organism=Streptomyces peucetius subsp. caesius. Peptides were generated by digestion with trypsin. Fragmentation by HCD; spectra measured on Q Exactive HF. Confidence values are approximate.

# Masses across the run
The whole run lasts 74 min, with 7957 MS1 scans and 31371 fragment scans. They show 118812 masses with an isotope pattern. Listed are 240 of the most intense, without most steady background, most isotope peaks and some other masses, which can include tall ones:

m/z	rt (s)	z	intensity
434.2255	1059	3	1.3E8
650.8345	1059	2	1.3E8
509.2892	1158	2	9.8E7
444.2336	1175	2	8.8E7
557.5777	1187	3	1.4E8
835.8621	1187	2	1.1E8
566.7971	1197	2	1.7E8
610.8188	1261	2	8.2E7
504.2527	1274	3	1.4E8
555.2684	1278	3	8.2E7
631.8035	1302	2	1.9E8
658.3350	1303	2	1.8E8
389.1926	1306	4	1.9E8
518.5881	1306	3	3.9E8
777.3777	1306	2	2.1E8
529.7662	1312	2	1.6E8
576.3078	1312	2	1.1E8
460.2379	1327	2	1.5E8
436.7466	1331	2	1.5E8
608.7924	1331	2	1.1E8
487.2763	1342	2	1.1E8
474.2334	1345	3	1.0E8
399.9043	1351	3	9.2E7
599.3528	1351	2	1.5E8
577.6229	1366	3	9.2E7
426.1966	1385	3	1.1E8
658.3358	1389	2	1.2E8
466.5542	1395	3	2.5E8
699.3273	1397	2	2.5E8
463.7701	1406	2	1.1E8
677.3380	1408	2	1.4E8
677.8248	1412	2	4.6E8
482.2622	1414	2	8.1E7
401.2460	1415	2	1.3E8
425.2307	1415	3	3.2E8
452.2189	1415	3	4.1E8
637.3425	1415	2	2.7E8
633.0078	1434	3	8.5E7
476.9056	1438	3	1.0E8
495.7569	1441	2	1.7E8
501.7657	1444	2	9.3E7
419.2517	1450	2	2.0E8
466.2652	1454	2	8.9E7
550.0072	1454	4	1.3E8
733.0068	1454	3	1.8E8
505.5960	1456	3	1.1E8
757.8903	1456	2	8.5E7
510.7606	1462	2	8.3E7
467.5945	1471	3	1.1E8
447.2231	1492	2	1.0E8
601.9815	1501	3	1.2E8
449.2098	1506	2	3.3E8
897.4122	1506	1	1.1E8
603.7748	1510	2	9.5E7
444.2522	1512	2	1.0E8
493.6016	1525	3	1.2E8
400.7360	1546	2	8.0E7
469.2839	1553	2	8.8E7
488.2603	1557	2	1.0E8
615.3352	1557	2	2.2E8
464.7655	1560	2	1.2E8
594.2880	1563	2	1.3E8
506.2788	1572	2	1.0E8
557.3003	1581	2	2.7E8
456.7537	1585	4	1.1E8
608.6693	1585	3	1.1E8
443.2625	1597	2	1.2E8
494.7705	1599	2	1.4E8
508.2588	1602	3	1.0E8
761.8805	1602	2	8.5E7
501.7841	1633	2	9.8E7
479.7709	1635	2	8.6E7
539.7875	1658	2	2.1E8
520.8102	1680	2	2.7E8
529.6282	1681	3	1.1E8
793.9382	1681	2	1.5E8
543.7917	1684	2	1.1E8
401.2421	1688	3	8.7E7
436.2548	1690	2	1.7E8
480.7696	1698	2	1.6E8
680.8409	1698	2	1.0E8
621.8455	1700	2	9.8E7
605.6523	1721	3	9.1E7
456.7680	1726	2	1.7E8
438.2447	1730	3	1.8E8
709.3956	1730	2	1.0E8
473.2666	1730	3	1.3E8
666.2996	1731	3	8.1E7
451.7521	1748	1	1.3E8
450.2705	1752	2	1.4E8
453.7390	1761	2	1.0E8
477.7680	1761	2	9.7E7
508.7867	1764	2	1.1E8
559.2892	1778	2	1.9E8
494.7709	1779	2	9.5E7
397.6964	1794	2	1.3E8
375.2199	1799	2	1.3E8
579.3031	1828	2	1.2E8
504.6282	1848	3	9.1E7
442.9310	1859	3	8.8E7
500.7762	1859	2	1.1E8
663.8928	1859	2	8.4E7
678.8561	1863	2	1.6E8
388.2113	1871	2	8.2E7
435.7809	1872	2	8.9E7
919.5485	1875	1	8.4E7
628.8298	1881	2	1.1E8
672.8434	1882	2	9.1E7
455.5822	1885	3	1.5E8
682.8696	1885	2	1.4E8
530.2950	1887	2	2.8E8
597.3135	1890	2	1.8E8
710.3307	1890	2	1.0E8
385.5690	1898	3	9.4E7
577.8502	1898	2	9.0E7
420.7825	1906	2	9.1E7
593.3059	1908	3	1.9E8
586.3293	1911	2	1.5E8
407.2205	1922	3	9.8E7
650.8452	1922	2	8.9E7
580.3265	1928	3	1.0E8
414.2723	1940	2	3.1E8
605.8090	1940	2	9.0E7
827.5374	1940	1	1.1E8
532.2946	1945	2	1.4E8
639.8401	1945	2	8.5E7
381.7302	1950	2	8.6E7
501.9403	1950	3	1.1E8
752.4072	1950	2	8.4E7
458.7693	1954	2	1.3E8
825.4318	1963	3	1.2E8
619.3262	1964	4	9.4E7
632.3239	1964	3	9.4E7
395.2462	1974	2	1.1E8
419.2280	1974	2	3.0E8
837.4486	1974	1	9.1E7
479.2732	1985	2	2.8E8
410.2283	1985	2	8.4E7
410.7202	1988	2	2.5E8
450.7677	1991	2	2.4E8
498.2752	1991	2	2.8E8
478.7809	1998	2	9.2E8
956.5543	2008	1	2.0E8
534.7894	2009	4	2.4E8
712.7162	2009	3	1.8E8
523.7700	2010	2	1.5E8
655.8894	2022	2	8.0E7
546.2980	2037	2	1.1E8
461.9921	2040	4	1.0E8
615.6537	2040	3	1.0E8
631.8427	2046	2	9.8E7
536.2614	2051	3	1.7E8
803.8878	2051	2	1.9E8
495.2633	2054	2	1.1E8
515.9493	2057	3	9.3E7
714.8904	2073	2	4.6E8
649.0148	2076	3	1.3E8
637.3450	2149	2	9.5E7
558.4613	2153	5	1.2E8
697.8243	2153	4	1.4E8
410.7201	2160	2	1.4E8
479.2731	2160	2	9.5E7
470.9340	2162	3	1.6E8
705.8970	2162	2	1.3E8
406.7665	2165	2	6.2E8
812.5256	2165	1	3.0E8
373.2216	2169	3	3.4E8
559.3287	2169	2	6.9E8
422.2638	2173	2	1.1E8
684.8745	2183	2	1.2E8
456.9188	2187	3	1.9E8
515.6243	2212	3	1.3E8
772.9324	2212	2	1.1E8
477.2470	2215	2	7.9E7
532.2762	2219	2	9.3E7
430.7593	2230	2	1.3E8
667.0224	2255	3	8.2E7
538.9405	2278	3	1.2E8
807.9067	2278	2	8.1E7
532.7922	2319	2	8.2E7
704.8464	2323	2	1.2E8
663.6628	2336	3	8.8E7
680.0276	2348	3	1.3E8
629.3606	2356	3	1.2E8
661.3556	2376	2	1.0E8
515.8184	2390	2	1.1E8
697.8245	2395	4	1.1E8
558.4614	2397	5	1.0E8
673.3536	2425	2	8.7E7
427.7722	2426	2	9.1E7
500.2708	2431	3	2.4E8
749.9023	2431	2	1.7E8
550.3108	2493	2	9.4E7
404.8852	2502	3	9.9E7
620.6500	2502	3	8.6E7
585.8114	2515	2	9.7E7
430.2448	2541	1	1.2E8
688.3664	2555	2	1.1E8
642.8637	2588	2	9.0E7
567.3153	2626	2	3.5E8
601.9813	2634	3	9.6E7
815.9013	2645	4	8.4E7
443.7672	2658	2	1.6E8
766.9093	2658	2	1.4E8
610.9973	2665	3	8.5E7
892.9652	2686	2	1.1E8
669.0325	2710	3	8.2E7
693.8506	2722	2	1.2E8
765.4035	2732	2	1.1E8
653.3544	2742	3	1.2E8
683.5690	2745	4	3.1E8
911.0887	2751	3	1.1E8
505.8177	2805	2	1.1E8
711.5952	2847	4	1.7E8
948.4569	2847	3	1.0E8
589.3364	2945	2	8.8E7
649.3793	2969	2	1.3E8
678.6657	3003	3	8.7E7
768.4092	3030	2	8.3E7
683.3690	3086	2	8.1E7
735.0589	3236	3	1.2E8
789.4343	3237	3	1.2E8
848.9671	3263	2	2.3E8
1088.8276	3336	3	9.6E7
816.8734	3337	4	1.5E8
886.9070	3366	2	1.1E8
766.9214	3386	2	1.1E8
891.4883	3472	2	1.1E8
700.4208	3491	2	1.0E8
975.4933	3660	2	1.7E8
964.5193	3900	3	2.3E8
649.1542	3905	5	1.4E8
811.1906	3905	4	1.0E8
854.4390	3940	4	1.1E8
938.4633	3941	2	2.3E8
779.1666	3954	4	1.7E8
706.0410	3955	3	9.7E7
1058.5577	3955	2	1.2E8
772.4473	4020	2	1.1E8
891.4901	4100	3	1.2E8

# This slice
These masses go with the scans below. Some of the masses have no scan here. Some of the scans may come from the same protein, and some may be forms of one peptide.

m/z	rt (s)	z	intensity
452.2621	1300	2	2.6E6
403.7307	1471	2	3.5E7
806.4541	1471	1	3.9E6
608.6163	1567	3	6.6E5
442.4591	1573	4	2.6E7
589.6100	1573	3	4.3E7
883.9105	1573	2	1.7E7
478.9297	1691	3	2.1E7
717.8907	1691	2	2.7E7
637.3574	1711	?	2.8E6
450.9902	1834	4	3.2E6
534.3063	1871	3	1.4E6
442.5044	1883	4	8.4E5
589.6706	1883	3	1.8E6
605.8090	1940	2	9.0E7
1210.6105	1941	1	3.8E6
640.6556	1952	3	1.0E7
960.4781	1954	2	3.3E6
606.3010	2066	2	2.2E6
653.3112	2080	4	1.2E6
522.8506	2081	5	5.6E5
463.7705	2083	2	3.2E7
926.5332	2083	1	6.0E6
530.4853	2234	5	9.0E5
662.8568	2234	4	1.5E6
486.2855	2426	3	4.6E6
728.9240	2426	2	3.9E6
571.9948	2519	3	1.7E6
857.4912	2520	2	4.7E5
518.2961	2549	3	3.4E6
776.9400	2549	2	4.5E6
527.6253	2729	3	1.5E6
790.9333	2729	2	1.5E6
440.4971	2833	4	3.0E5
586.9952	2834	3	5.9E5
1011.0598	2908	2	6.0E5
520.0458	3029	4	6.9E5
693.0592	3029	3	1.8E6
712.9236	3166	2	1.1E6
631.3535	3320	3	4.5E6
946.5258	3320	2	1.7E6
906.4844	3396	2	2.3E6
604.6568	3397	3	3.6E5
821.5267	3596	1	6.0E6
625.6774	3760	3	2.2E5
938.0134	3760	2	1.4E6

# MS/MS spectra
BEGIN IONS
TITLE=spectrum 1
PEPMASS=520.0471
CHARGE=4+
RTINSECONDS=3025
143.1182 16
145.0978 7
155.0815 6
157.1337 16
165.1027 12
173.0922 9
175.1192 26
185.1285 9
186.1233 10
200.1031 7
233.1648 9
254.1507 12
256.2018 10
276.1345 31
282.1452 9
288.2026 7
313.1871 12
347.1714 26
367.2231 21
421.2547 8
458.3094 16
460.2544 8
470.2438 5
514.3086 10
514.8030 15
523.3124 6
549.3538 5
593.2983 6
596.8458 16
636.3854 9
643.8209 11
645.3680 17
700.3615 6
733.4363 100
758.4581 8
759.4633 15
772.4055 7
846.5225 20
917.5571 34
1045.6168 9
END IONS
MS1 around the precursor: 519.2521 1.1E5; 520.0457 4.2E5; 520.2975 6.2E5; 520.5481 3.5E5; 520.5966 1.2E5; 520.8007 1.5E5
Rank 1: GKQSQTAALFQALPSKFVR [99%]
What each peak is: y6 (733.4363); y8 (917.5571); internal FQ (276.1345); internal FQA (347.1714); y1 (175.1192); y6++ (367.2231); y7 (846.5225); internal AL-CO (157.1337); y10++ (596.8458); y9-NH3++ (514.8030); internal QAL (313.1871); b2 (186.1233); y9-H2O++ (514.3086); y5 (636.3854); internal AL (185.1285); y9 (1045.6168); internal TA (173.0922); internal ALFQ (460.2544); y3 (421.2547); b8 (772.4055); internal QA (200.1031); internal TA-CO (145.0978); y9++ (523.3124); internal TA-H2O (155.0815); y4 (549.3538)

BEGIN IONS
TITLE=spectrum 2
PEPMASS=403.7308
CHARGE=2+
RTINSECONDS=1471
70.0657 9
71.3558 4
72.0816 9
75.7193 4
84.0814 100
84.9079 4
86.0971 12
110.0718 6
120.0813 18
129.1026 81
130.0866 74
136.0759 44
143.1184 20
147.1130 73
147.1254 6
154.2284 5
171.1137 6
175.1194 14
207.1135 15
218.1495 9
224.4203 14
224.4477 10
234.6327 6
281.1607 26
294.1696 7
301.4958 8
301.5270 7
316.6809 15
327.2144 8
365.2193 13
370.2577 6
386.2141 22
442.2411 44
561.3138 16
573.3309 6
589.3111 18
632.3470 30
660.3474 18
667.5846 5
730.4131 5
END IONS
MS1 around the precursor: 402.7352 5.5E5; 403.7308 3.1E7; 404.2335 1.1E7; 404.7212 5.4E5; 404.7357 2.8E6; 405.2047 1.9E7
Rank 1: GLRDFAK [99%]
What each peak is: immonium K-NH3 (84.0814); y1-H2O (129.1026); y1-NH3 (130.0866); y1 (147.1130); b4 (442.2411); a2 (143.1184); b6 (660.3474); immonium F (120.0813); b5 (589.3111); a5 (561.3138); y3 (365.2193); immonium L/I (86.0971); y2 (218.1495); b3 (327.2144); b2 (171.1137)

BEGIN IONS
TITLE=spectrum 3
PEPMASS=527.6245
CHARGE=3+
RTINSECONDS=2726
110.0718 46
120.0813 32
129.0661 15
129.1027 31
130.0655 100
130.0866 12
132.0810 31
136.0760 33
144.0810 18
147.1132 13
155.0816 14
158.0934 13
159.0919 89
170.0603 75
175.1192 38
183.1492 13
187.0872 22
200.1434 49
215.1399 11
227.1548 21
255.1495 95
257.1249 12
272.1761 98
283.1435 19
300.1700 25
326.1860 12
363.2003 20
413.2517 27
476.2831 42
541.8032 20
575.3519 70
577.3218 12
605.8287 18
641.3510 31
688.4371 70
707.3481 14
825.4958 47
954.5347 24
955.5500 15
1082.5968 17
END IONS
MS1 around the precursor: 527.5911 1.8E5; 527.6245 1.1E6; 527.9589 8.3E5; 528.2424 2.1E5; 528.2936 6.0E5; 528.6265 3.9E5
Rank 1: WLAGAGAEHLVLTSR [99%]
What each peak is: a2 (272.1761); immonium W (159.0919); y6 (688.4371); y5 (575.3519); y7 (825.4958); immonium H (110.0718); y4 (476.2831); y1 (175.1192); y13++ (641.3510); y7++ (413.2517); b2 (300.1700); y8 (954.5347); y3 (363.2003); y10++ (541.8032); y12++ (605.8287); y10 (1082.5968); internal AG (129.0661); y1-NH3 (158.0934); internal AGAG (257.1249); y11++ (577.3218); internal LT (215.1399)

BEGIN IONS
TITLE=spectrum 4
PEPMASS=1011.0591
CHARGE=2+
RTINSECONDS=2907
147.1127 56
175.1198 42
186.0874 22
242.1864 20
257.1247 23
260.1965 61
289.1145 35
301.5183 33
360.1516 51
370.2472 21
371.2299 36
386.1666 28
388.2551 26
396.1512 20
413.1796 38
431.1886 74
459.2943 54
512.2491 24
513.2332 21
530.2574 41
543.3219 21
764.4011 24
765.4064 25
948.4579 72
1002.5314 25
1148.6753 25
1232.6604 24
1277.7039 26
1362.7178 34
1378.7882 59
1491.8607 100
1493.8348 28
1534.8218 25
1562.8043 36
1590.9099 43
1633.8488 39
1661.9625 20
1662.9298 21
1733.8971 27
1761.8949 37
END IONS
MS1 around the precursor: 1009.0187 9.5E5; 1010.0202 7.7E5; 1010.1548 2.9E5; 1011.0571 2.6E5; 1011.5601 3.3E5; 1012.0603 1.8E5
Rank 1: SSNAAVLTEYRGLTVAQLK [99%]
What each peak is: y13 (1491.8607); b5 (431.1886); y2 (260.1965); y12 (1378.7882); y1 (147.1127); y4 (459.2943); b4 (360.1516); y14 (1590.9099); b6 (530.2574); b16 (1633.8488); b5-H2O (413.1796); b17 (1761.8949); y3-NH3 (371.2299); b15 (1562.8043); b3 (289.1145); b13 (1362.7178); y11 (1277.7039); y3 (388.2551); prec-NH3++ (1002.5314); y10 (1148.6753); a15 (1534.8218); b6-H2O (512.2491); internal NAA (257.1247); internal NA (186.0874); b6-NH3 (513.2332); y3-H2O (370.2472); y2-H2O (242.1864); y15 (1661.9625)

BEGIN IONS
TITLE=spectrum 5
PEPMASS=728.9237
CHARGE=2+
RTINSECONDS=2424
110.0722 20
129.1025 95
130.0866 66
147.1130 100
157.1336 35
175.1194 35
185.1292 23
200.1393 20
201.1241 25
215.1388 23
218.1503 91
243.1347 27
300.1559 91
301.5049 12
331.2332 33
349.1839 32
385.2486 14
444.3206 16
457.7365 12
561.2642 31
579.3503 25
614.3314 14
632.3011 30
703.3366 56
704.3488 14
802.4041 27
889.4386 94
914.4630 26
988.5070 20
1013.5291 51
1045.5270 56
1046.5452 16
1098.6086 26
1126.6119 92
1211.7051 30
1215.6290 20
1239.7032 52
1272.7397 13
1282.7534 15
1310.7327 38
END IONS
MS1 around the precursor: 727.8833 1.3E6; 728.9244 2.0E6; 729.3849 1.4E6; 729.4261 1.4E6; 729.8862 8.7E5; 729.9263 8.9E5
Rank 1: LADLESREVLLAK [99%]
What each peak is: y1 (147.1130); y1-H2O (129.1025); b10 (1126.6119); y2 (218.1503); b3 (300.1559); y1-NH3 (130.0866); b11 (1239.7032); b9 (1013.5291); b12 (1310.7327); a2 (157.1336); y3 (331.2332); a11 (1211.7051); b8 (914.4630); y2-NH3 (201.1241); y10++ (579.3503); b2 (185.1292); y2-H2O (200.1393); y4 (444.3206); b8++ (457.7365)
Probably mixed in: IEGLGVSVAAPDSSR, charge 2, m/z 729.39; its peaks: y1 (175.1194); b2 (243.1347); y3 (349.1839); y5 (561.2642); y6 (632.3011); y7 (703.3366); y8 (802.4041); y9 (889.4386); y10 (988.5070); y11 (1045.5270); y13 (1215.6290)

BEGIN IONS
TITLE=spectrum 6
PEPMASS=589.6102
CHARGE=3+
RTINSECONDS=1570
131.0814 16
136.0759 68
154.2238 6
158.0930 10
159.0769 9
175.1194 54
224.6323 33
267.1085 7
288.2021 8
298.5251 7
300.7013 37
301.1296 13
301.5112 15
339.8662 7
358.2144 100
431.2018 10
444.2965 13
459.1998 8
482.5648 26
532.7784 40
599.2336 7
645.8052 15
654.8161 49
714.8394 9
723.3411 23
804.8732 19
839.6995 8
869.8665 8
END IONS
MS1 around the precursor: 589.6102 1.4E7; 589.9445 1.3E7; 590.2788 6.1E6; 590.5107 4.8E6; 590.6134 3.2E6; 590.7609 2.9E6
Rank 1: SAYHEDAYDDRGVIR [99%]
What each peak is: y6++ (358.2144); immonium Y (136.0759); y1 (175.1194); y11++ (654.8161); y9++ (532.7784); y5++ (300.7013); y12+++ (482.5648); y12++ (723.3411); y13++ (804.8732); a2 (131.0814); y11-H2O++ (645.8052); y4 (444.2965); internal YH (301.1296); a4 (431.2018); y1-NH3 (158.0930); b2 (159.0769); b4 (459.1998); y2 (288.2021); internal HE (267.1085)

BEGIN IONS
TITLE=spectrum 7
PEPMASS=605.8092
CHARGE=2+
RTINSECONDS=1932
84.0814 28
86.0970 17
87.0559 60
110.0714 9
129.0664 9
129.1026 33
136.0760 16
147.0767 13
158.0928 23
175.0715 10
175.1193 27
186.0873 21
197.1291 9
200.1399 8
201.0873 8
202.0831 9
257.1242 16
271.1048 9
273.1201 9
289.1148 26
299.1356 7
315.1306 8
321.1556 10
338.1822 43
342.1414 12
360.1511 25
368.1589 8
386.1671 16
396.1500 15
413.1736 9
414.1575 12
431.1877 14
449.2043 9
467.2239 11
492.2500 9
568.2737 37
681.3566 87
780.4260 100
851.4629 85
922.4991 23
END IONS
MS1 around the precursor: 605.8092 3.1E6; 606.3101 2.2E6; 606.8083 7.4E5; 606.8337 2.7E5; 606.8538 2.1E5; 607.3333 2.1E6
Relative to scan 4, this peptide measures about 810.50 Da lighter. Shared peaks include that scan's b3, b4 and b5. Moved by the same mass: that scan's y10 to 338.1822 (y2 here), y13 to 681.3566 (y5 here), y14 to 780.4260 (y6 here), y15 to 851.4629 (y7 here).
Rank 1: SSNAAVLTEYR [99%]
What each peak is: y6 (780.4260); y5 (681.3566); y7 (851.4629); immonium N (87.0559); y2 (338.1822); y4 (568.2737); y1 (175.1193); b3 (289.1148); b4 (360.1511); y8 (922.4991); y1-NH3 (158.0928); internal NA (186.0873); immonium L/I (86.0970); internal NAA (257.1242); immonium Y (136.0760); b5 (431.1877); a2 (147.0767); b5-NH3 (414.1575); b4-H2O (342.1414); y3 (467.2239); b2 (175.0715); y2-NH3 (321.1556); b3-H2O (271.1048); internal SN (202.0831); internal SNA (273.1201); b5-H2O (413.1736)

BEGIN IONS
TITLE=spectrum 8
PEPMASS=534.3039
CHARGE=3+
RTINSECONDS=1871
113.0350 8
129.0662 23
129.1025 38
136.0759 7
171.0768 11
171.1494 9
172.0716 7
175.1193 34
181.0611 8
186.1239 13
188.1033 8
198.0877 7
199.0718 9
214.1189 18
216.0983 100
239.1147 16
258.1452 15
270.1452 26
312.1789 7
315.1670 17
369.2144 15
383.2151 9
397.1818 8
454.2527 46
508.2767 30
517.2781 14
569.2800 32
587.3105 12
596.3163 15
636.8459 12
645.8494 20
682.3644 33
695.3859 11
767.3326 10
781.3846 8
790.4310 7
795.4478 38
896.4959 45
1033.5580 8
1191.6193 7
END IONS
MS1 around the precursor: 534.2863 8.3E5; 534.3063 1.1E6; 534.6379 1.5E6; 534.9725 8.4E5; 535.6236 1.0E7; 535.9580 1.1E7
Rank 1: GGVLDGKALSADEIKK [60%]; or other [40%]
What each peak is: y1-H2O (129.1025); b3 (214.1189); a3 (186.1239); y7 (790.4310)

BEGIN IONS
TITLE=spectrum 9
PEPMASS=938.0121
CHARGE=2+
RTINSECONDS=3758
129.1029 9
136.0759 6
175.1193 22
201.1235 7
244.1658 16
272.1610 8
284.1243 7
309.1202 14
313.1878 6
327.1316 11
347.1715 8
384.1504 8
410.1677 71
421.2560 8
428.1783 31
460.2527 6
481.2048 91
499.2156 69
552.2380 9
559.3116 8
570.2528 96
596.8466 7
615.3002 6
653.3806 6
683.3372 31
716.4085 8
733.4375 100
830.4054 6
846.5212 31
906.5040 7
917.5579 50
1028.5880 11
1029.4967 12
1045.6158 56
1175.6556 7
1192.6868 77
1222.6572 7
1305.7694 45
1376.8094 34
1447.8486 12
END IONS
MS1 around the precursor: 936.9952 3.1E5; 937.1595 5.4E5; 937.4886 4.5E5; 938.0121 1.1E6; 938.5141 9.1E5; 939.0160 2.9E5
Compared with scan 1, the neutral mass is about 202.15 Da lighter. The peaks in common include scan 1's y1, y3, y6, y7, y8, y9 and y10++. Shifted by that mass: that scan's b8 to 570.2528 (b6 here).
Rank 1: [Gln->pyro-Glu]-QSQTAALFQALPSKFVR [99%]
What each peak is: y6 (733.4375); b6 (570.2528); b5-H2O (481.2048); y10 (1192.6868); b4-H2O (410.1677); b5 (499.2156); y9 (1045.6158); y8 (917.5579); y11 (1305.7694); y12 (1376.8094); b4 (428.1783); b7 (683.3372); y7 (846.5212); y1 (175.1193); b3-H2O (309.1202); b10 (1029.4967); y13 (1447.8486); y9-NH3 (1028.5880); b3 (327.1316); b6-H2O (552.2380); internal FQA (347.1715); y6-NH3 (716.4085); y3 (421.2560); y10-NH3 (1175.6556); y10++ (596.8466); internal QAL (313.1878); internal ALFQ (460.2527); b8 (830.4054)

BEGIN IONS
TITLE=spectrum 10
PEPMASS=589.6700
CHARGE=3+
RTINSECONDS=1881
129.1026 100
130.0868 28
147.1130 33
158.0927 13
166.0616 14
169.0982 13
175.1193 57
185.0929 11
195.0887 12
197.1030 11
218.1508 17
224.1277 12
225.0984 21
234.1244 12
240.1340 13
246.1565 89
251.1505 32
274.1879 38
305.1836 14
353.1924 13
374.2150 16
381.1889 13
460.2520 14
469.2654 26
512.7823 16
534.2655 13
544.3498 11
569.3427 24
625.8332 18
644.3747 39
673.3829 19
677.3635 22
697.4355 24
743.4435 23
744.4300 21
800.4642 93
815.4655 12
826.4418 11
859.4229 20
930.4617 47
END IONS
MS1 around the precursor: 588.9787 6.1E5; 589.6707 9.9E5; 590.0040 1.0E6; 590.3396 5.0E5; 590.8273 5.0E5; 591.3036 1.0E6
Rank 1: RAVIEKPFGHDLVSAK [90%]
What each peak is: y1-H2O (129.1026); y1 (147.1130); y1-NH3 (130.0868); b6 (697.4355); b5 (569.3427); b12-H2O++ (673.3829); b11++ (625.8332); y2 (218.1508); y3 (305.1836); y8 (826.4418)

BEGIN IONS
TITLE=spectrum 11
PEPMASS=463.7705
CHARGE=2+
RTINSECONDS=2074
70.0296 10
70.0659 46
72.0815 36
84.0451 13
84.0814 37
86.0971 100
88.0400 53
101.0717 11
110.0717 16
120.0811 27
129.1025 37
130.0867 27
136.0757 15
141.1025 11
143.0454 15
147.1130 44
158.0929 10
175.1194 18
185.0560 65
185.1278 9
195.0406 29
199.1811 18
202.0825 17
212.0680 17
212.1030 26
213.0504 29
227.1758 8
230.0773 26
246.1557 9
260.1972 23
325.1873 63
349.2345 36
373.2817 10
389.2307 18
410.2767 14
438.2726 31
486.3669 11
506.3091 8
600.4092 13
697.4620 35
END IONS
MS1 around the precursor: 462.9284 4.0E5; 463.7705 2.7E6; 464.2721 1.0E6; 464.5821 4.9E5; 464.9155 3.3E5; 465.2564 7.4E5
Rank 1: DNPNLIIK [99%]
What each peak is: immonium L/I (86.0971); internal PNL (325.1873); a1 (88.0400); immonium P (70.0659); y1 (147.1130); y1-H2O (129.1025); immonium K-NH3 (84.0814); y6++ (349.2345); y6 (697.4620); internal PNLI (438.2726); b2-NH3 (213.0504); y1-NH3 (130.0867); internal NP (212.1030); b2 (230.0773); y2 (260.1972); internal LI-CO (199.1811); a2 (202.0825); b2-H2O (212.0680); y5 (600.4092); y4 (486.3669); y3 (373.2817); internal LI (227.1758)

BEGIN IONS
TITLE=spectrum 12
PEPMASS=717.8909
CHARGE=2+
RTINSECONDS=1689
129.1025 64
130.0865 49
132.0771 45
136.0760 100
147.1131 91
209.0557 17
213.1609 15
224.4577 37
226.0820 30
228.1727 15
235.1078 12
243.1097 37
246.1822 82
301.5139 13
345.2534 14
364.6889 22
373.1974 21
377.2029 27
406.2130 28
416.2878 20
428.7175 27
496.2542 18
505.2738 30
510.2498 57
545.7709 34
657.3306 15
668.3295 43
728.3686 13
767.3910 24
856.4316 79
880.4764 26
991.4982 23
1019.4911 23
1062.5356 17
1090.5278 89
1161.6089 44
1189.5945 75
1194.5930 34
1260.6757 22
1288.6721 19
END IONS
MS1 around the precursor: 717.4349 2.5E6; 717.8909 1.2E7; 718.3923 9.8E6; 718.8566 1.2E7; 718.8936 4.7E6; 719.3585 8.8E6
Rank 1: RSLGENAQYAVVK [99%]
What each peak is: immonium Y (136.0760); y1 (147.1131); b10 (1090.5278); y2 (246.1822); b8 (856.4316); b11 (1189.5945); y1-H2O (129.1025); b9++ (510.2498); y1-NH3 (130.0865); a11 (1161.6089); b10++ (545.7709); b8++ (428.7175); a9 (991.4982); b9 (1019.4911); b7++ (364.6889); y12-H2O (1260.6757); y4 (416.2878); b12 (1288.6721); a10 (1062.5356); y2-H2O (228.1727); b6 (657.3306); y3 (345.2534); b7 (728.3686); internal YA (235.1078)
Probably mixed in: NQGEQLVYQTEK, charge 2, m/z 718.86; its peaks: b2 (243.1097); y3 (377.2029); y5 (668.3295); y6 (767.3910); y7 (880.4764)

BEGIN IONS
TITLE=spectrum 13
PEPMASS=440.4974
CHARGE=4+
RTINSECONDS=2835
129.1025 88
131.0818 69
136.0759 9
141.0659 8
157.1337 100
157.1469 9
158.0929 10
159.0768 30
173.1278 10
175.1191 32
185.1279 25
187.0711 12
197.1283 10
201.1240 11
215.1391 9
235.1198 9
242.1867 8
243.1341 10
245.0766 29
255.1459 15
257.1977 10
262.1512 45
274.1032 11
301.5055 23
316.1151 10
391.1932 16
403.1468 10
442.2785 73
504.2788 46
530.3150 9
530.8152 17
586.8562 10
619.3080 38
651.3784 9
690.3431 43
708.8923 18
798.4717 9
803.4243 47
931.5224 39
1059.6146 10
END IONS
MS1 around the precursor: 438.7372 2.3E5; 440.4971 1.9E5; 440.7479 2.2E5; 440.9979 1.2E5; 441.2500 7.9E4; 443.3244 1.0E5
Rank 1: ALSADEIKKLADLESR [99%]
What each peak is: a2 (157.1337); internal SA-CO (131.0818); y7 (803.4243); y4 (504.2788); y2 (262.1512); y6 (690.3431); y8 (931.5224); y5 (619.3080); y1 (175.1191); internal SA (159.0768); internal DE (245.0766); b2 (185.1279); y12++ (708.8923); y3 (391.1932); internal AD (187.0711); internal LS (201.1240); internal SAD (274.1032); y10++ (586.8562); y9 (1059.6146); internal SADE (403.1468); y1-NH3 (158.0929); internal LS-CO (173.1278); internal EI (243.1341); internal KK (257.1977); internal ADE (316.1151); y11++ (651.3784); internal EI-CO (215.1391); y9++ (530.3150); internal IK (242.1867); internal SA-H2O (141.0659)

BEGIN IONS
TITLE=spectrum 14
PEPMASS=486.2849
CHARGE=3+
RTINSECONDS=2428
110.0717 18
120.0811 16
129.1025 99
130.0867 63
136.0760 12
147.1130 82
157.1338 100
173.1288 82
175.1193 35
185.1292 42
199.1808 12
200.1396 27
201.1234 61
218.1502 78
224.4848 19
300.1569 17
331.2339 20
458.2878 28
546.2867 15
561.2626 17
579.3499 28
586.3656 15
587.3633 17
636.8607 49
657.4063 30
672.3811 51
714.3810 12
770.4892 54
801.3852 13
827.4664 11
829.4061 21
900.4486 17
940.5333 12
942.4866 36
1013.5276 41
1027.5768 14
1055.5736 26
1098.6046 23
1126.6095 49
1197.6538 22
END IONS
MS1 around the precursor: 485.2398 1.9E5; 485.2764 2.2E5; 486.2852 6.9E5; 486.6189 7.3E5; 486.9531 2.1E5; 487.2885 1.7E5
Same neutral mass as scan 5, at another charge and at about the same time. Recurring here: scan 5's b2, b3, b9, b10, y1, y2, y3 and y10++.
Rank 1: LADLESREVLLAK [99%]
What each peak is: a2 (157.1338); y1-H2O (129.1025); y1 (147.1130); y2 (218.1502); y1-NH3 (130.0867); y2-NH3 (201.1234); y12++ (672.3811); y11++ (636.8607); b10 (1126.6095); b2 (185.1292); b9 (1013.5276); y8++ (458.2878); y10++ (579.3499); y2-H2O (200.1396); y3 (331.2339); b3 (300.1569); y9-NH3 (1027.5768)

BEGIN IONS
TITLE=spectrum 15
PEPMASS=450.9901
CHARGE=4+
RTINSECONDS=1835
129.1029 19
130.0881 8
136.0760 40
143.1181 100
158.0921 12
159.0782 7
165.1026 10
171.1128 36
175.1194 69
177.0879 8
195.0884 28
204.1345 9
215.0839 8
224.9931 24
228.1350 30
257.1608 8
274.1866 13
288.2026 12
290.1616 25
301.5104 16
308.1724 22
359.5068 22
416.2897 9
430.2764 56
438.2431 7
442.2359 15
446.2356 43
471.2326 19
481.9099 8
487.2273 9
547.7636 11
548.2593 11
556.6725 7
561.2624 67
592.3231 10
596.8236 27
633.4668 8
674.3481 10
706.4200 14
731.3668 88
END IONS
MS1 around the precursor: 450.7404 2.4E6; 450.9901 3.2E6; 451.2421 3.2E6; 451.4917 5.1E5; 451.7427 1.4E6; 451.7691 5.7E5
Rank 1: HGLYHTNRDYLGVVR as its M+1 isotope [99%]
What each peak is: internal GL-CO (143.1181); y1 (175.1194); y4 (430.2764); prec-H2O++++ (446.2356); immonium Y (136.0760); internal GL (171.1128); b2 (195.0884); y10++ (596.8236); b3-H2O (290.1616); b3 (308.1724); b4 (471.2326); y6 (706.4200); y2 (274.1866); y1-NH3 (158.0921); b9++ (547.7636); internal TNRD (487.2273); y2-NH3 (257.1608)

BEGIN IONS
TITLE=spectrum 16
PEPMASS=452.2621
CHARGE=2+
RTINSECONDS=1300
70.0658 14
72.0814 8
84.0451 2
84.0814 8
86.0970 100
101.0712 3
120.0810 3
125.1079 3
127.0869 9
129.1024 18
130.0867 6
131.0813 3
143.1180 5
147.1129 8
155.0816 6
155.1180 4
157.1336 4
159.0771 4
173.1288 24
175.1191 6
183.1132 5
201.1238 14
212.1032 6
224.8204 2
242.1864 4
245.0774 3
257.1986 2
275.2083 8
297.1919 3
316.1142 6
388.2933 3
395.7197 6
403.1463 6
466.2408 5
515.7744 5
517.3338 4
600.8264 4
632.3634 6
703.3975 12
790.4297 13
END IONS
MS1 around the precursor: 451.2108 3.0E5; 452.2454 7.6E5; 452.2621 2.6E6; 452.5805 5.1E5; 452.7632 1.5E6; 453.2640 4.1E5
Rank 1: LSADEIKK [99%]
What each peak is: immonium L/I (86.0970); a2 (173.1288); y1-H2O (129.1024); b2 (201.1238); y7 (790.4297); y6 (703.3975); immonium K-NH3 (84.0814); y2 (275.2083); y1 (147.1129); y1-NH3 (130.0867); y7++ (395.7197); internal ADE (316.1142); y5 (632.3634); internal SADE (403.1463); b2-H2O (183.1132); y4 (517.3338); internal IK (242.1864); internal SA (159.0771); y3 (388.2933); internal DE (245.0774); internal SA-CO (131.0813); immonium E-H2O (84.0451); y2-H2O (257.1986)

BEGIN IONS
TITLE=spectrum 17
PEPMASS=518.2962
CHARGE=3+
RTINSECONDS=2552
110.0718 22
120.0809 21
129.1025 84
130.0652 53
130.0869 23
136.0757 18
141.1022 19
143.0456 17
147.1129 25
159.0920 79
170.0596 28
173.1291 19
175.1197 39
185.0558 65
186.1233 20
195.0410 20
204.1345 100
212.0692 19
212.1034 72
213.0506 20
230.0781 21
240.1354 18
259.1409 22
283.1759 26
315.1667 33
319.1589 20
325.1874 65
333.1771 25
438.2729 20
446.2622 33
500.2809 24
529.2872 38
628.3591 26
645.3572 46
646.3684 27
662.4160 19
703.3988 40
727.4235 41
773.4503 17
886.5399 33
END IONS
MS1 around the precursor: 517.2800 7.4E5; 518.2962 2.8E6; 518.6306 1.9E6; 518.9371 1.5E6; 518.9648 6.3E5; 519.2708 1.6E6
Compared with scan 11, the neutral mass is about 626.34 Da heavier. The peaks in common include scan 11's b2 and y1. Moved by the same mass, divided by the ion's charge: that scan's y2 to 886.5399 (y9 here), y6++ to 662.4160 (y13++ here).
Rank 1: DNPNLIIKGGVLDGK [99%]
What each peak is: y2 (204.1345); y1-H2O (129.1025); internal PNL (325.1874); y7 (645.3572); y9 (886.5399); y1 (147.1129); y1-NH3 (130.0869); b2 (230.0781); internal PNLI (438.2729); b2-NH3 (213.0506); y2-H2O (186.1233); y3 (319.1589); y13++ (662.4160); b2-H2O (212.0692); y8 (773.4503)

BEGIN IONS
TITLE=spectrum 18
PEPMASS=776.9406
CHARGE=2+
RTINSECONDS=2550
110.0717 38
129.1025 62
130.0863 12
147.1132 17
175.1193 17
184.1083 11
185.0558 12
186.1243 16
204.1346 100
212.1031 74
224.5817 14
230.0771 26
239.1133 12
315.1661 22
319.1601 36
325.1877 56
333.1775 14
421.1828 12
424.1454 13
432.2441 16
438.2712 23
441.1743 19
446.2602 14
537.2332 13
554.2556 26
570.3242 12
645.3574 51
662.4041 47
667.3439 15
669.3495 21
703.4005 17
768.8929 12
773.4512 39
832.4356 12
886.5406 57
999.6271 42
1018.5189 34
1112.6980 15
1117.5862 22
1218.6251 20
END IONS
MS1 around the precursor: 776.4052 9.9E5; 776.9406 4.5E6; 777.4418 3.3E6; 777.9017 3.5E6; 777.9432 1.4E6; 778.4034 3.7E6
Same neutral mass as scan 17, in a different charge state and at about the same time. Recurring here: scan 17's b2, y1, y2, y3, y7, y8, y9 and y13++.
Rank 1: DNPNLIIKGGVLDGK [99%]
What each peak is: y2 (204.1346); internal NP (212.1031); y1-H2O (129.1025); y9 (886.5406); internal PNL (325.1877); y7 (645.3574); y13++ (662.4041); y10 (999.6271); y8 (773.4512); y3 (319.1601); b5 (554.2556); b2 (230.0771); internal PNLI (438.2712); b4 (441.1743); y1 (147.1132); y2-H2O (186.1243); y4 (432.2441); b6 (667.3439); y11 (1112.6980); b4-NH3 (424.1454); b5-NH3 (537.2332); y1-NH3 (130.0863); y6-H2O (570.3242); internal NP-CO (184.1083)

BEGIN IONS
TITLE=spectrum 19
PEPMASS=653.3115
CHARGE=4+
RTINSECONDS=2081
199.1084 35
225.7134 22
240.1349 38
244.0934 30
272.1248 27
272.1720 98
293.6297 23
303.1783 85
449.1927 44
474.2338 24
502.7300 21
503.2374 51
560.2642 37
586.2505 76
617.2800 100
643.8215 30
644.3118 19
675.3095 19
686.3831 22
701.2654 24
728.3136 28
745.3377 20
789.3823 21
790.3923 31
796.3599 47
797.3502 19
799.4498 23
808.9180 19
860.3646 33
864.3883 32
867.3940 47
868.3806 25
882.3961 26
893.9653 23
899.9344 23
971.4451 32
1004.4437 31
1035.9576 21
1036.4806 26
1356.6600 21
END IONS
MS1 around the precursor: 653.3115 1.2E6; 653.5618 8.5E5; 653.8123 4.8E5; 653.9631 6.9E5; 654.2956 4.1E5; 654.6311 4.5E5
Rank 1: AGGEKPEGSGYFYRPTVLDHC[Carbamidomethyl]NR [90%]
What each peak is: y4 (586.2505); b9-NH3 (796.3599); y3 (449.1927); y16++ (971.4451); internal GGE (244.0934); y6+++ (272.1248); y5 (701.2654); y4++ (293.6297); y12++ (789.3823); y17++ (1035.9576); y6-NH3 (797.3502)

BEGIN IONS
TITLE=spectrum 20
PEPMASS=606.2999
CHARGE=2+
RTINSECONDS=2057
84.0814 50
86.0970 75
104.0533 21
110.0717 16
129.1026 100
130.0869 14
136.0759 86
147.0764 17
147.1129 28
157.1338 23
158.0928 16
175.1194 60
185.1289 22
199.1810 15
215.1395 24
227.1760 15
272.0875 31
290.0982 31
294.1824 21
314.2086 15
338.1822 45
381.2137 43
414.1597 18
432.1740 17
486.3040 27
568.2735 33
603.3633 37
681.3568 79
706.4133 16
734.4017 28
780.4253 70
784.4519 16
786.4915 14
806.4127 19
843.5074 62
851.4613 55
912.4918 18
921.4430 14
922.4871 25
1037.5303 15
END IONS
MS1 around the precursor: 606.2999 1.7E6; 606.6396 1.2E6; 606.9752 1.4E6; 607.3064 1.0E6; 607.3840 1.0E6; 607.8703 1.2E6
Against scan 7, the neutral mass is about 0.98 Da heavier. Recurring here: scan 7's y1, y2, y4, y5, y6 and y7. Shifted by that mass: scan 7's b3 to 290.0982, b5 to 432.1740.
Rank 1: SSN[Deamidated]AAVLTEYR [99%]
What each peak is: immonium Y (136.0759); y5 (681.3568); immonium L/I (86.0970); y6 (780.4253); y1 (175.1194); y7 (851.4613); y2 (338.1822); y4 (568.2735); b3 (290.0982); b3-H2O (272.0875); internal LT (215.1395); b5-H2O (414.1597); a2 (147.0764); b5 (432.1740); y1-NH3 (158.0928); internal VLT (314.2086); y9 (1037.5303)

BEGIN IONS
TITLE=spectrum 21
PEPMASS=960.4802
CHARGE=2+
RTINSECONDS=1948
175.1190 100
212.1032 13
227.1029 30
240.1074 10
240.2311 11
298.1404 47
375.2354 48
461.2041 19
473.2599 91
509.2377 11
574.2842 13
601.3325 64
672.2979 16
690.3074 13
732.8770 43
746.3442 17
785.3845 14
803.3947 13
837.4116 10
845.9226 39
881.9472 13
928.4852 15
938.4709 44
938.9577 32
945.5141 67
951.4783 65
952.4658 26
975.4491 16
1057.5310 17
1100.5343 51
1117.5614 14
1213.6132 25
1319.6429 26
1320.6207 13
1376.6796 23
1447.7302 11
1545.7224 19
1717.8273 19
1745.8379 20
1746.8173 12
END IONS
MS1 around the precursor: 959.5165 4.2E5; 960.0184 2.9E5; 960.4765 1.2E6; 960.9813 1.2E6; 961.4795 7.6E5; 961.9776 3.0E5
Rank 1: GTAPEAYIGDSTRPETVR [90%]
What each peak is: y1 (175.1190); y8 (945.5141); prec-H2O++ (951.4783); y5 (601.3325); y10-NH3 (1100.5343); y3 (375.2354); internal APE (298.1404); y13++ (732.8770); y15++ (845.9226); internal PE (227.1029); y11-NH3 (1213.6132); y12-NH3 (1376.6796); b17 (1745.8379); internal PEAY (461.2041); b15 (1545.7224); b7-H2O (672.2979); b10 (975.4491); y8-NH3 (928.4852); y10 (1117.5614); b8-H2O (785.3845); b7 (690.3074); b3-H2O (212.1032); internal PEAYI (574.2842); b8 (803.3947); b6-H2O (509.2377); y13-NH3 (1447.7302); y15-NH3++ (837.4116)

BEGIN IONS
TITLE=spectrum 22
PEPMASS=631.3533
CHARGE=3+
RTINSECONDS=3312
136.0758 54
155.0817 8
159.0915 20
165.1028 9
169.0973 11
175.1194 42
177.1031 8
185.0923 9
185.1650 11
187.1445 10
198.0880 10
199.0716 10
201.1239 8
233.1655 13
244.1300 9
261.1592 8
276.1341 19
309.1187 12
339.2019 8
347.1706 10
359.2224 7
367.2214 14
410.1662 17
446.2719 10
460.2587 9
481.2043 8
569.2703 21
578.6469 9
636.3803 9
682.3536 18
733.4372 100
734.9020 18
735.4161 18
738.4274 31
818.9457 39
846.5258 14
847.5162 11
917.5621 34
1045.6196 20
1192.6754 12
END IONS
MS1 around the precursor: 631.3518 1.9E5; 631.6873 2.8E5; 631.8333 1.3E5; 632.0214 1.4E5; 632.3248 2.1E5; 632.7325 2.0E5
Relative to scan 9, the neutral mass is about 17.03 Da heavier. The peaks in common include that scan's y1, y6, y7, y8, y9 and y10.
Rank 1: QSQTAALFQALPSKFVR [90%]
What each peak is: y6 (733.4372); y1 (175.1194); y8 (917.5621); b6-H2O (569.2703); y9 (1045.6196); internal FQ (276.1341); b7-H2O (682.3536); y7 (846.5258); y6++ (367.2214); internal LF-CO (233.1655); y10 (1192.6754); b2-NH3 (199.0716); internal FQA (347.1706); b2-H2O (198.0880); y5 (636.3803); internal PS (185.0923); internal ALFQ (460.2587); internal TAA (244.1300); internal LF (261.1592)

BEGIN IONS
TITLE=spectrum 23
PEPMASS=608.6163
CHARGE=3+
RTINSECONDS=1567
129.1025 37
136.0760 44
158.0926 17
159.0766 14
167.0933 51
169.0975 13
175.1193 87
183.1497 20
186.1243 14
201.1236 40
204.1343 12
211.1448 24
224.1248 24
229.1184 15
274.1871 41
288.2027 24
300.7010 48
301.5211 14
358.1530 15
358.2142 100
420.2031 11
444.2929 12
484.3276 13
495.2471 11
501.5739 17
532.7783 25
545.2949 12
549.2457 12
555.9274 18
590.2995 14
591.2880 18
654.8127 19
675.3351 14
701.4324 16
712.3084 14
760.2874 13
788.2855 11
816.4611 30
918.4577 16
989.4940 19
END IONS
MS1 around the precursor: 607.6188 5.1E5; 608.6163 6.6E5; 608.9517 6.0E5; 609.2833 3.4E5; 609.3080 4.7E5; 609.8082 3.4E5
Rank 1: SAYH[Carbamidomethyl]EDAYDDRGVIR [45%]; or [Carbamidomethyl]-SAYHEDAYDDRGVIR [25%]; or other [30%]
These differ only in where the modification sits.
What each peak is (first sequence): y6++ (358.2142); y1 (175.1193); y5++ (300.7010); immonium Y (136.0760); y9++ (532.7783); y2 (288.2027); y11++ (654.8127); y13+++ (555.9274); y12+++ (501.5739); y1-NH3 (158.0926); internal YH[Carbamidomethyl] (358.1530); b2 (159.0766); b6 (760.2874); y4 (444.2929)

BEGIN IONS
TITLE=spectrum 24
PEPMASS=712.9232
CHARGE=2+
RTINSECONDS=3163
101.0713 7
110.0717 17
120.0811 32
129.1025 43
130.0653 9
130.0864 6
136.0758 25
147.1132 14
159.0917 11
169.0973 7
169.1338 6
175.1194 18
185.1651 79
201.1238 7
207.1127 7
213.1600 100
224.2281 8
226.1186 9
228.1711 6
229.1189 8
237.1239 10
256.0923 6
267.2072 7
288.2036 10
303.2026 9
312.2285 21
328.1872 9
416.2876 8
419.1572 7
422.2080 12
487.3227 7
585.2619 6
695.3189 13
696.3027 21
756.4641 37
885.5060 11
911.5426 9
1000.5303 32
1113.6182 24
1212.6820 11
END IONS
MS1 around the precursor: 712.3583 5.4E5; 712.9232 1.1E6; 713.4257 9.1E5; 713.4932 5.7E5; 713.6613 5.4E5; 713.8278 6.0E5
Rank 1: VLVLDEPTAALGVK [99%]
What each peak is: b2 (213.1600); a2 (185.1651); y1-H2O (129.1025); y8 (756.4641); y10 (1000.5303); y11 (1113.6182); b3 (312.2285); y1 (147.1132); y9 (885.5060); y12 (1212.6820); internal VLD (328.1872); y3 (303.2026); y4 (416.2876); internal LD (229.1189); y5 (487.3227); internal LD-CO (201.1238); y2-H2O (228.1711); y1-NH3 (130.0864)

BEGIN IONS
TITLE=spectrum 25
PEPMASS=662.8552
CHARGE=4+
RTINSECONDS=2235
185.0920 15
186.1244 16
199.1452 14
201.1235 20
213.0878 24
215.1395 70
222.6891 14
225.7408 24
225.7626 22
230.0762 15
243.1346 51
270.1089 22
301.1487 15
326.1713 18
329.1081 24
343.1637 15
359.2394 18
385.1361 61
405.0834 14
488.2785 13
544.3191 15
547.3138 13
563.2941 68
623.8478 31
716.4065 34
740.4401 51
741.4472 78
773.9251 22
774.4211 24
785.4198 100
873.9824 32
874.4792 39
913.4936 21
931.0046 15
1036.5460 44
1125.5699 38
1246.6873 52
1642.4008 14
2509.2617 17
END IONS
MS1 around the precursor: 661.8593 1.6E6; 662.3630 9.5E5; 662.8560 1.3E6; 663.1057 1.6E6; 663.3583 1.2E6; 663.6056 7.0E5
Rank 1: LETVDSGSISIDGKPLPHEGKELAR [90%]
What each peak is: y7-NH3 (785.4198); a2 (215.1395); y11 (1246.6873); b2 (243.1346); y9 (1036.5460); y16++ isotope (874.4792); y13++ (716.4065); y16++ (873.9824); y11++ (623.8478); y14++ isotope (774.4211); y14++ (773.9251); internal TV (201.1235); y3 (359.2394); b3-H2O (326.1713); internal GK (186.1244); internal DGK (301.1487); y4 (488.2785)

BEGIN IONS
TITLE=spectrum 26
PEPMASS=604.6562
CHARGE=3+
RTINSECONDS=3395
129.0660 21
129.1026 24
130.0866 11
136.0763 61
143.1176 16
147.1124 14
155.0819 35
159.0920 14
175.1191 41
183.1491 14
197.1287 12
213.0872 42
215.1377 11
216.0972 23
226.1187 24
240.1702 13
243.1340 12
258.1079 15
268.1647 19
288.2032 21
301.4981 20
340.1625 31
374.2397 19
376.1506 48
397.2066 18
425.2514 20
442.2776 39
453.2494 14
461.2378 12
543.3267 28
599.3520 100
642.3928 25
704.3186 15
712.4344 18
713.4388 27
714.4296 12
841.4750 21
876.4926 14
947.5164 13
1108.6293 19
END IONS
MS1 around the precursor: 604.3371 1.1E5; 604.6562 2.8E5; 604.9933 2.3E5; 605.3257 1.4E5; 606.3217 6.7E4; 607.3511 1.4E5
Rank 1: TNPDYLPGIELPQNLK [90%]
What each peak is: y5 (599.3520); immonium Y (136.0763); internal PDY (376.1506); internal PQN (340.1625); y1-H2O (129.1026); b2 (216.0972); y7 (841.4750); internal LPG (268.1647); y10 (1108.6293); y3 (374.2397); internal PGIE (397.2066); y6 (712.4344); b6 (704.3186); y1 (147.1124); y1-NH3 (130.0866)

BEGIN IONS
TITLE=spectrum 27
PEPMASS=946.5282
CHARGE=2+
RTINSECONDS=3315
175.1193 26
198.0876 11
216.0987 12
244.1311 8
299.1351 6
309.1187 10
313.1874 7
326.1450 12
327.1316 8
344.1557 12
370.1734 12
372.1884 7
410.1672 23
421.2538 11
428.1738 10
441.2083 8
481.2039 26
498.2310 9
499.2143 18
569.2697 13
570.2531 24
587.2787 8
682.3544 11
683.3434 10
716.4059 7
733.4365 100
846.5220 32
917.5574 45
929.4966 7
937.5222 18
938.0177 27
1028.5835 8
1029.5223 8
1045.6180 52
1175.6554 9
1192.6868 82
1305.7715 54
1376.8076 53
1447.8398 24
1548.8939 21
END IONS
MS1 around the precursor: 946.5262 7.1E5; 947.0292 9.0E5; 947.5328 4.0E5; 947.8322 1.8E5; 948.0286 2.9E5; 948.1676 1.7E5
The same neutral mass as scan 22, at another charge and at about the same time. Shared peaks include scan 22's y1, y6, y7, y8, y9 and y10.
Rank 1: QSQTAALFQALPSKFVR [99%]
What each peak is: y6 (733.4365); y10 (1192.6868); y11 (1305.7715); y12 (1376.8076); y9 (1045.6180); y8 (917.5574); y7 (846.5220); prec-NH3++ (938.0177); y1 (175.1193); b6-NH3 (570.2531); y13 (1447.8398); y14 (1548.8939); b5-NH3 (499.2143); prec-H2O++ (937.5222); b6-H2O (569.2697); b3-H2O (326.1450); b2 (216.0987); b3 (344.1557); y3 (421.2538); b2-H2O (198.0876); b7-H2O (682.3544); b7-NH3 (683.3434); b4-NH3 (428.1738); b5-H2O (498.2310); y10-NH3 (1175.6554); y9-NH3 (1028.5835); internal TAA (244.1311); b6 (587.2787); b3-NH3 (327.1316); internal QAL (313.1874); internal QTAA (372.1884); y6-NH3 (716.4059)

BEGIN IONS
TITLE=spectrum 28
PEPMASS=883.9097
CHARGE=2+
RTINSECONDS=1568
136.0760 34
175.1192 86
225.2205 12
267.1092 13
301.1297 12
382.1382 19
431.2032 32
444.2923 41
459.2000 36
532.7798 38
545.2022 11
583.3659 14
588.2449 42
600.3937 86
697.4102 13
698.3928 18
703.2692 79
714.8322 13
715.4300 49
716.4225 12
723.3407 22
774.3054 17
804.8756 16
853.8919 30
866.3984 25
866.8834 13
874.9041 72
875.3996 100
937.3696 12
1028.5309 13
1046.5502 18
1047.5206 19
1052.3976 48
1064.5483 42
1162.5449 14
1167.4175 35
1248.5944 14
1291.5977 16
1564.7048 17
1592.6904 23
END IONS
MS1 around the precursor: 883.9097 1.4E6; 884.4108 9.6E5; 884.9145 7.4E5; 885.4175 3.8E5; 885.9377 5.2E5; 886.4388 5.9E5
Same neutral mass as scan 6, at another charge and at about the same time. Recurring here: scan 6's b4, y1, y4, y9++, y12++ and y13++.
Rank 1: SAYHEDAYDDRGVIR [99%]
What each peak is: prec-NH3++ (875.3996); y1 (175.1192); y5 (600.3937); b6 (703.2692); prec-H2O++ (874.9041); y6 (715.4300); b9 (1052.3976); y9 (1064.5483); b5 (588.2449); y4 (444.2923); y9++ (532.7798); b4 (459.2000); b10 (1167.4175); immonium Y (136.0760); a4 (431.2032); b14 (1592.6904); y12++ (723.3407); internal HED (382.1382); y9-NH3 (1047.5206); y9-H2O (1046.5502); y6-NH3 (698.3928); b7 (774.3054); a14 (1564.7048); y11-NH3 (1291.5977); y13++ (804.8756); y10-NH3 (1162.5449); y5-NH3 (583.3659); internal HE (267.1092); y12-NH3++ (714.8322); y6-H2O (697.4102); internal YH (301.1297); b8 (937.3696); internal YHED (545.2022)

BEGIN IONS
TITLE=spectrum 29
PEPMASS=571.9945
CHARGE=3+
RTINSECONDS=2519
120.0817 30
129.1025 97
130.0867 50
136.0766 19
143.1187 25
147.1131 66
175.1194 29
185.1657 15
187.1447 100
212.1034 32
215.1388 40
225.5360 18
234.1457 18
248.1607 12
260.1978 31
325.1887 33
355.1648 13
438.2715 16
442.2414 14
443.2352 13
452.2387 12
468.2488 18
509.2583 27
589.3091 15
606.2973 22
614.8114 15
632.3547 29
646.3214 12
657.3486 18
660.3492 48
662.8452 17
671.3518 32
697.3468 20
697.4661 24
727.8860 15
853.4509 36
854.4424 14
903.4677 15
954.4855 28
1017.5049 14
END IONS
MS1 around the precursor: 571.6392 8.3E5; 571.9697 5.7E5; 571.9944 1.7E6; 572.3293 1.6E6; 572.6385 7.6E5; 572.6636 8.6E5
Compared with scan 11, the neutral mass is about 787.44 Da heavier. Shared peaks include that scan's y1, y2 and y6. Moved by the same mass: scan 11's b2 to 1017.5049 (b9 here).
Rank 1: GLRDFAKDNPNLIIK [99%]
What each peak is: y3++ (187.1447); y1-H2O (129.1025); y1 (147.1131); y1-NH3 (130.0867); b6 (660.3492); internal PNL (325.1887); internal NP (212.1034); b12++ (671.3518); y2 (260.1978); immonium F (120.0817); a6 (632.3547); b9++ (509.2583); a2 (143.1187); y6 (697.4661); b11-NH3++ (606.2973); b12-NH3++ (662.8452); internal PNLI (438.2715); b11++ (614.8114); b13++ (727.8860); b8 (903.4677); b5 (589.3091); b9 (1017.5049); b4 (442.2414); b8-H2O++ (443.2352); b8++ (452.2387)

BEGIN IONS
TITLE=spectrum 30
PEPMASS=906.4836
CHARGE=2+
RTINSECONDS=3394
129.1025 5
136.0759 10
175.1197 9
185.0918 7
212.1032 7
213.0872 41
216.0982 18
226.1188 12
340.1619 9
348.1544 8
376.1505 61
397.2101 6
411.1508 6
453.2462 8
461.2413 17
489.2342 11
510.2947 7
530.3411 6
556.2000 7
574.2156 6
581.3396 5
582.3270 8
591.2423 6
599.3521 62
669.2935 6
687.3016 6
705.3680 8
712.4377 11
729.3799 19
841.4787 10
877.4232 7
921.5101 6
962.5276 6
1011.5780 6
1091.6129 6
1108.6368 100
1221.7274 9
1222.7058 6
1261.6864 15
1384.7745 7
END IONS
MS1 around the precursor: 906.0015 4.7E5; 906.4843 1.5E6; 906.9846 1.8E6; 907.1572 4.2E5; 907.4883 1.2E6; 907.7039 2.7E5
The same neutral mass as scan 26, at another charge and at about the same time. Recurring here: scan 26's b2, y5, y6, y7 and y10.
Rank 1: TNPDYLPGIELPQNLK [99%]
What each peak is: y10 (1108.6368); y5 (599.3521); internal PDY (376.1505); internal PD (213.0872); b2 (216.0982); internal PQ (226.1188); y6 (712.4377); internal PDYL (489.2342); immonium Y (136.0759); y7 (841.4787); y11 (1221.7274); internal PQN (340.1619); internal LPQN (453.2462); y5-NH3 (582.3270); internal NP (212.1032); internal PGIEL (510.2947); internal PD-CO (185.0918); y12 (1384.7745); b5 (591.2423); y9 (1011.5780); b5-NH3 (574.2156); y10-NH3 (1091.6129); b6-NH3 (687.3016); internal PGIE (397.2101); b4-NH3 (411.1508); y1-H2O (129.1025)

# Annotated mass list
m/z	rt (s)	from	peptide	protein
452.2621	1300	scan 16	LSADEIKK	rplJ
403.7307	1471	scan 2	GLRDFAK	rplJ
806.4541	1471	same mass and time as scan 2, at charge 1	GLRDFAK	rplJ
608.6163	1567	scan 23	SAYH[Carbamidomethyl]EDAYDDRGVIR (only a guess)	-
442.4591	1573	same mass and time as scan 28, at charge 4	SAYHEDAYDDRGVIR	-
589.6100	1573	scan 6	SAYHEDAYDDRGVIR	-
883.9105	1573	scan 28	SAYHEDAYDDRGVIR	-
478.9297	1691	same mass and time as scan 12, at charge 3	RSLGENAQYAVVK	rplJ
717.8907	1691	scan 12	RSLGENAQYAVVK	rplJ
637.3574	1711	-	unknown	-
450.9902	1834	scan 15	HGLYHTNRDYLGVVR as its M+1 isotope	-
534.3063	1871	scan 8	GGVLDGKALSADEIKK (uncertain)	rplJ, if the peptide is right
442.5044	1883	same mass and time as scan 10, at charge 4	RAVIEKPFGHDLVSAK	-
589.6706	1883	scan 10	RAVIEKPFGHDLVSAK	-
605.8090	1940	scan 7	SSNAAVLTEYR	rplJ
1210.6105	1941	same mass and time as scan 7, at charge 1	SSNAAVLTEYR	rplJ
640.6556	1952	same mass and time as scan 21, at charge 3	GTAPEAYIGDSTRPETVR	-
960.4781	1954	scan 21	GTAPEAYIGDSTRPETVR	-
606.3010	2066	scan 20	SSN[Deamidated]AAVLTEYR	rplJ
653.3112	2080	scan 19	AGGEKPEGSGYFYRPTVLDHC[Carbamidomethyl]NR	-
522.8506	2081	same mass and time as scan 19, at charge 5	AGGEKPEGSGYFYRPTVLDHC[Carbamidomethyl]NR	-
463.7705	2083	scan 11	DNPNLIIK	rplJ
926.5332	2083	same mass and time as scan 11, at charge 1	DNPNLIIK	rplJ
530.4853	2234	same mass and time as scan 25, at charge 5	LETVDSGSISIDGKPLPHEGKELAR	-
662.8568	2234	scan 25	LETVDSGSISIDGKPLPHEGKELAR	-
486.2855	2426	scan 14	LADLESREVLLAK	rplJ
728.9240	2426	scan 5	LADLESREVLLAK	rplJ
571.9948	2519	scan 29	GLRDFAKDNPNLIIK	rplJ
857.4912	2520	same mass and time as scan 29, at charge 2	GLRDFAKDNPNLIIK	rplJ
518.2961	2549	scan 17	DNPNLIIKGGVLDGK	rplJ
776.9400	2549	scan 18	DNPNLIIKGGVLDGK	rplJ
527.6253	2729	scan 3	WLAGAGAEHLVLTSR	-
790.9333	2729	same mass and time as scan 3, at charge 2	WLAGAGAEHLVLTSR	-
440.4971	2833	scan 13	ALSADEIKKLADLESR	rplJ
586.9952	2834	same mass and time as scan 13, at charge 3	ALSADEIKKLADLESR	rplJ
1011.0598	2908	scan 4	SSNAAVLTEYRGLTVAQLK	rplJ
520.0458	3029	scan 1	GKQSQTAALFQALPSKFVR	rplJ
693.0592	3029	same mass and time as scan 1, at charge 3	GKQSQTAALFQALPSKFVR	rplJ
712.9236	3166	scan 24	VLVLDEPTAALGVK	-
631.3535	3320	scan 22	QSQTAALFQALPSKFVR	rplJ
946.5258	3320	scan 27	QSQTAALFQALPSKFVR	rplJ
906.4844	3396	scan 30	TNPDYLPGIELPQNLK	-
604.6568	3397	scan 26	TNPDYLPGIELPQNLK	-
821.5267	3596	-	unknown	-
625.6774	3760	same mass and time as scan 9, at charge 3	[Gln->pyro-Glu]-QSQTAALFQALPSKFVR	rplJ
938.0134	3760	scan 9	[Gln->pyro-Glu]-QSQTAALFQALPSKFVR	rplJ

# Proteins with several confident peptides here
- Scans 1, 2, 4, 5, 7, 9, 11, 12, 13, 14, 16, 17, 18, 20, 22, 27 and 29: 12 peptides of Large ribosomal subunit protein uL10 (rplJ, A0ABY6I9W9). These scans cover residues 19-37, 41-53, 92-135 and 142-160 of its 176 residues. Scan 8 may belong here too.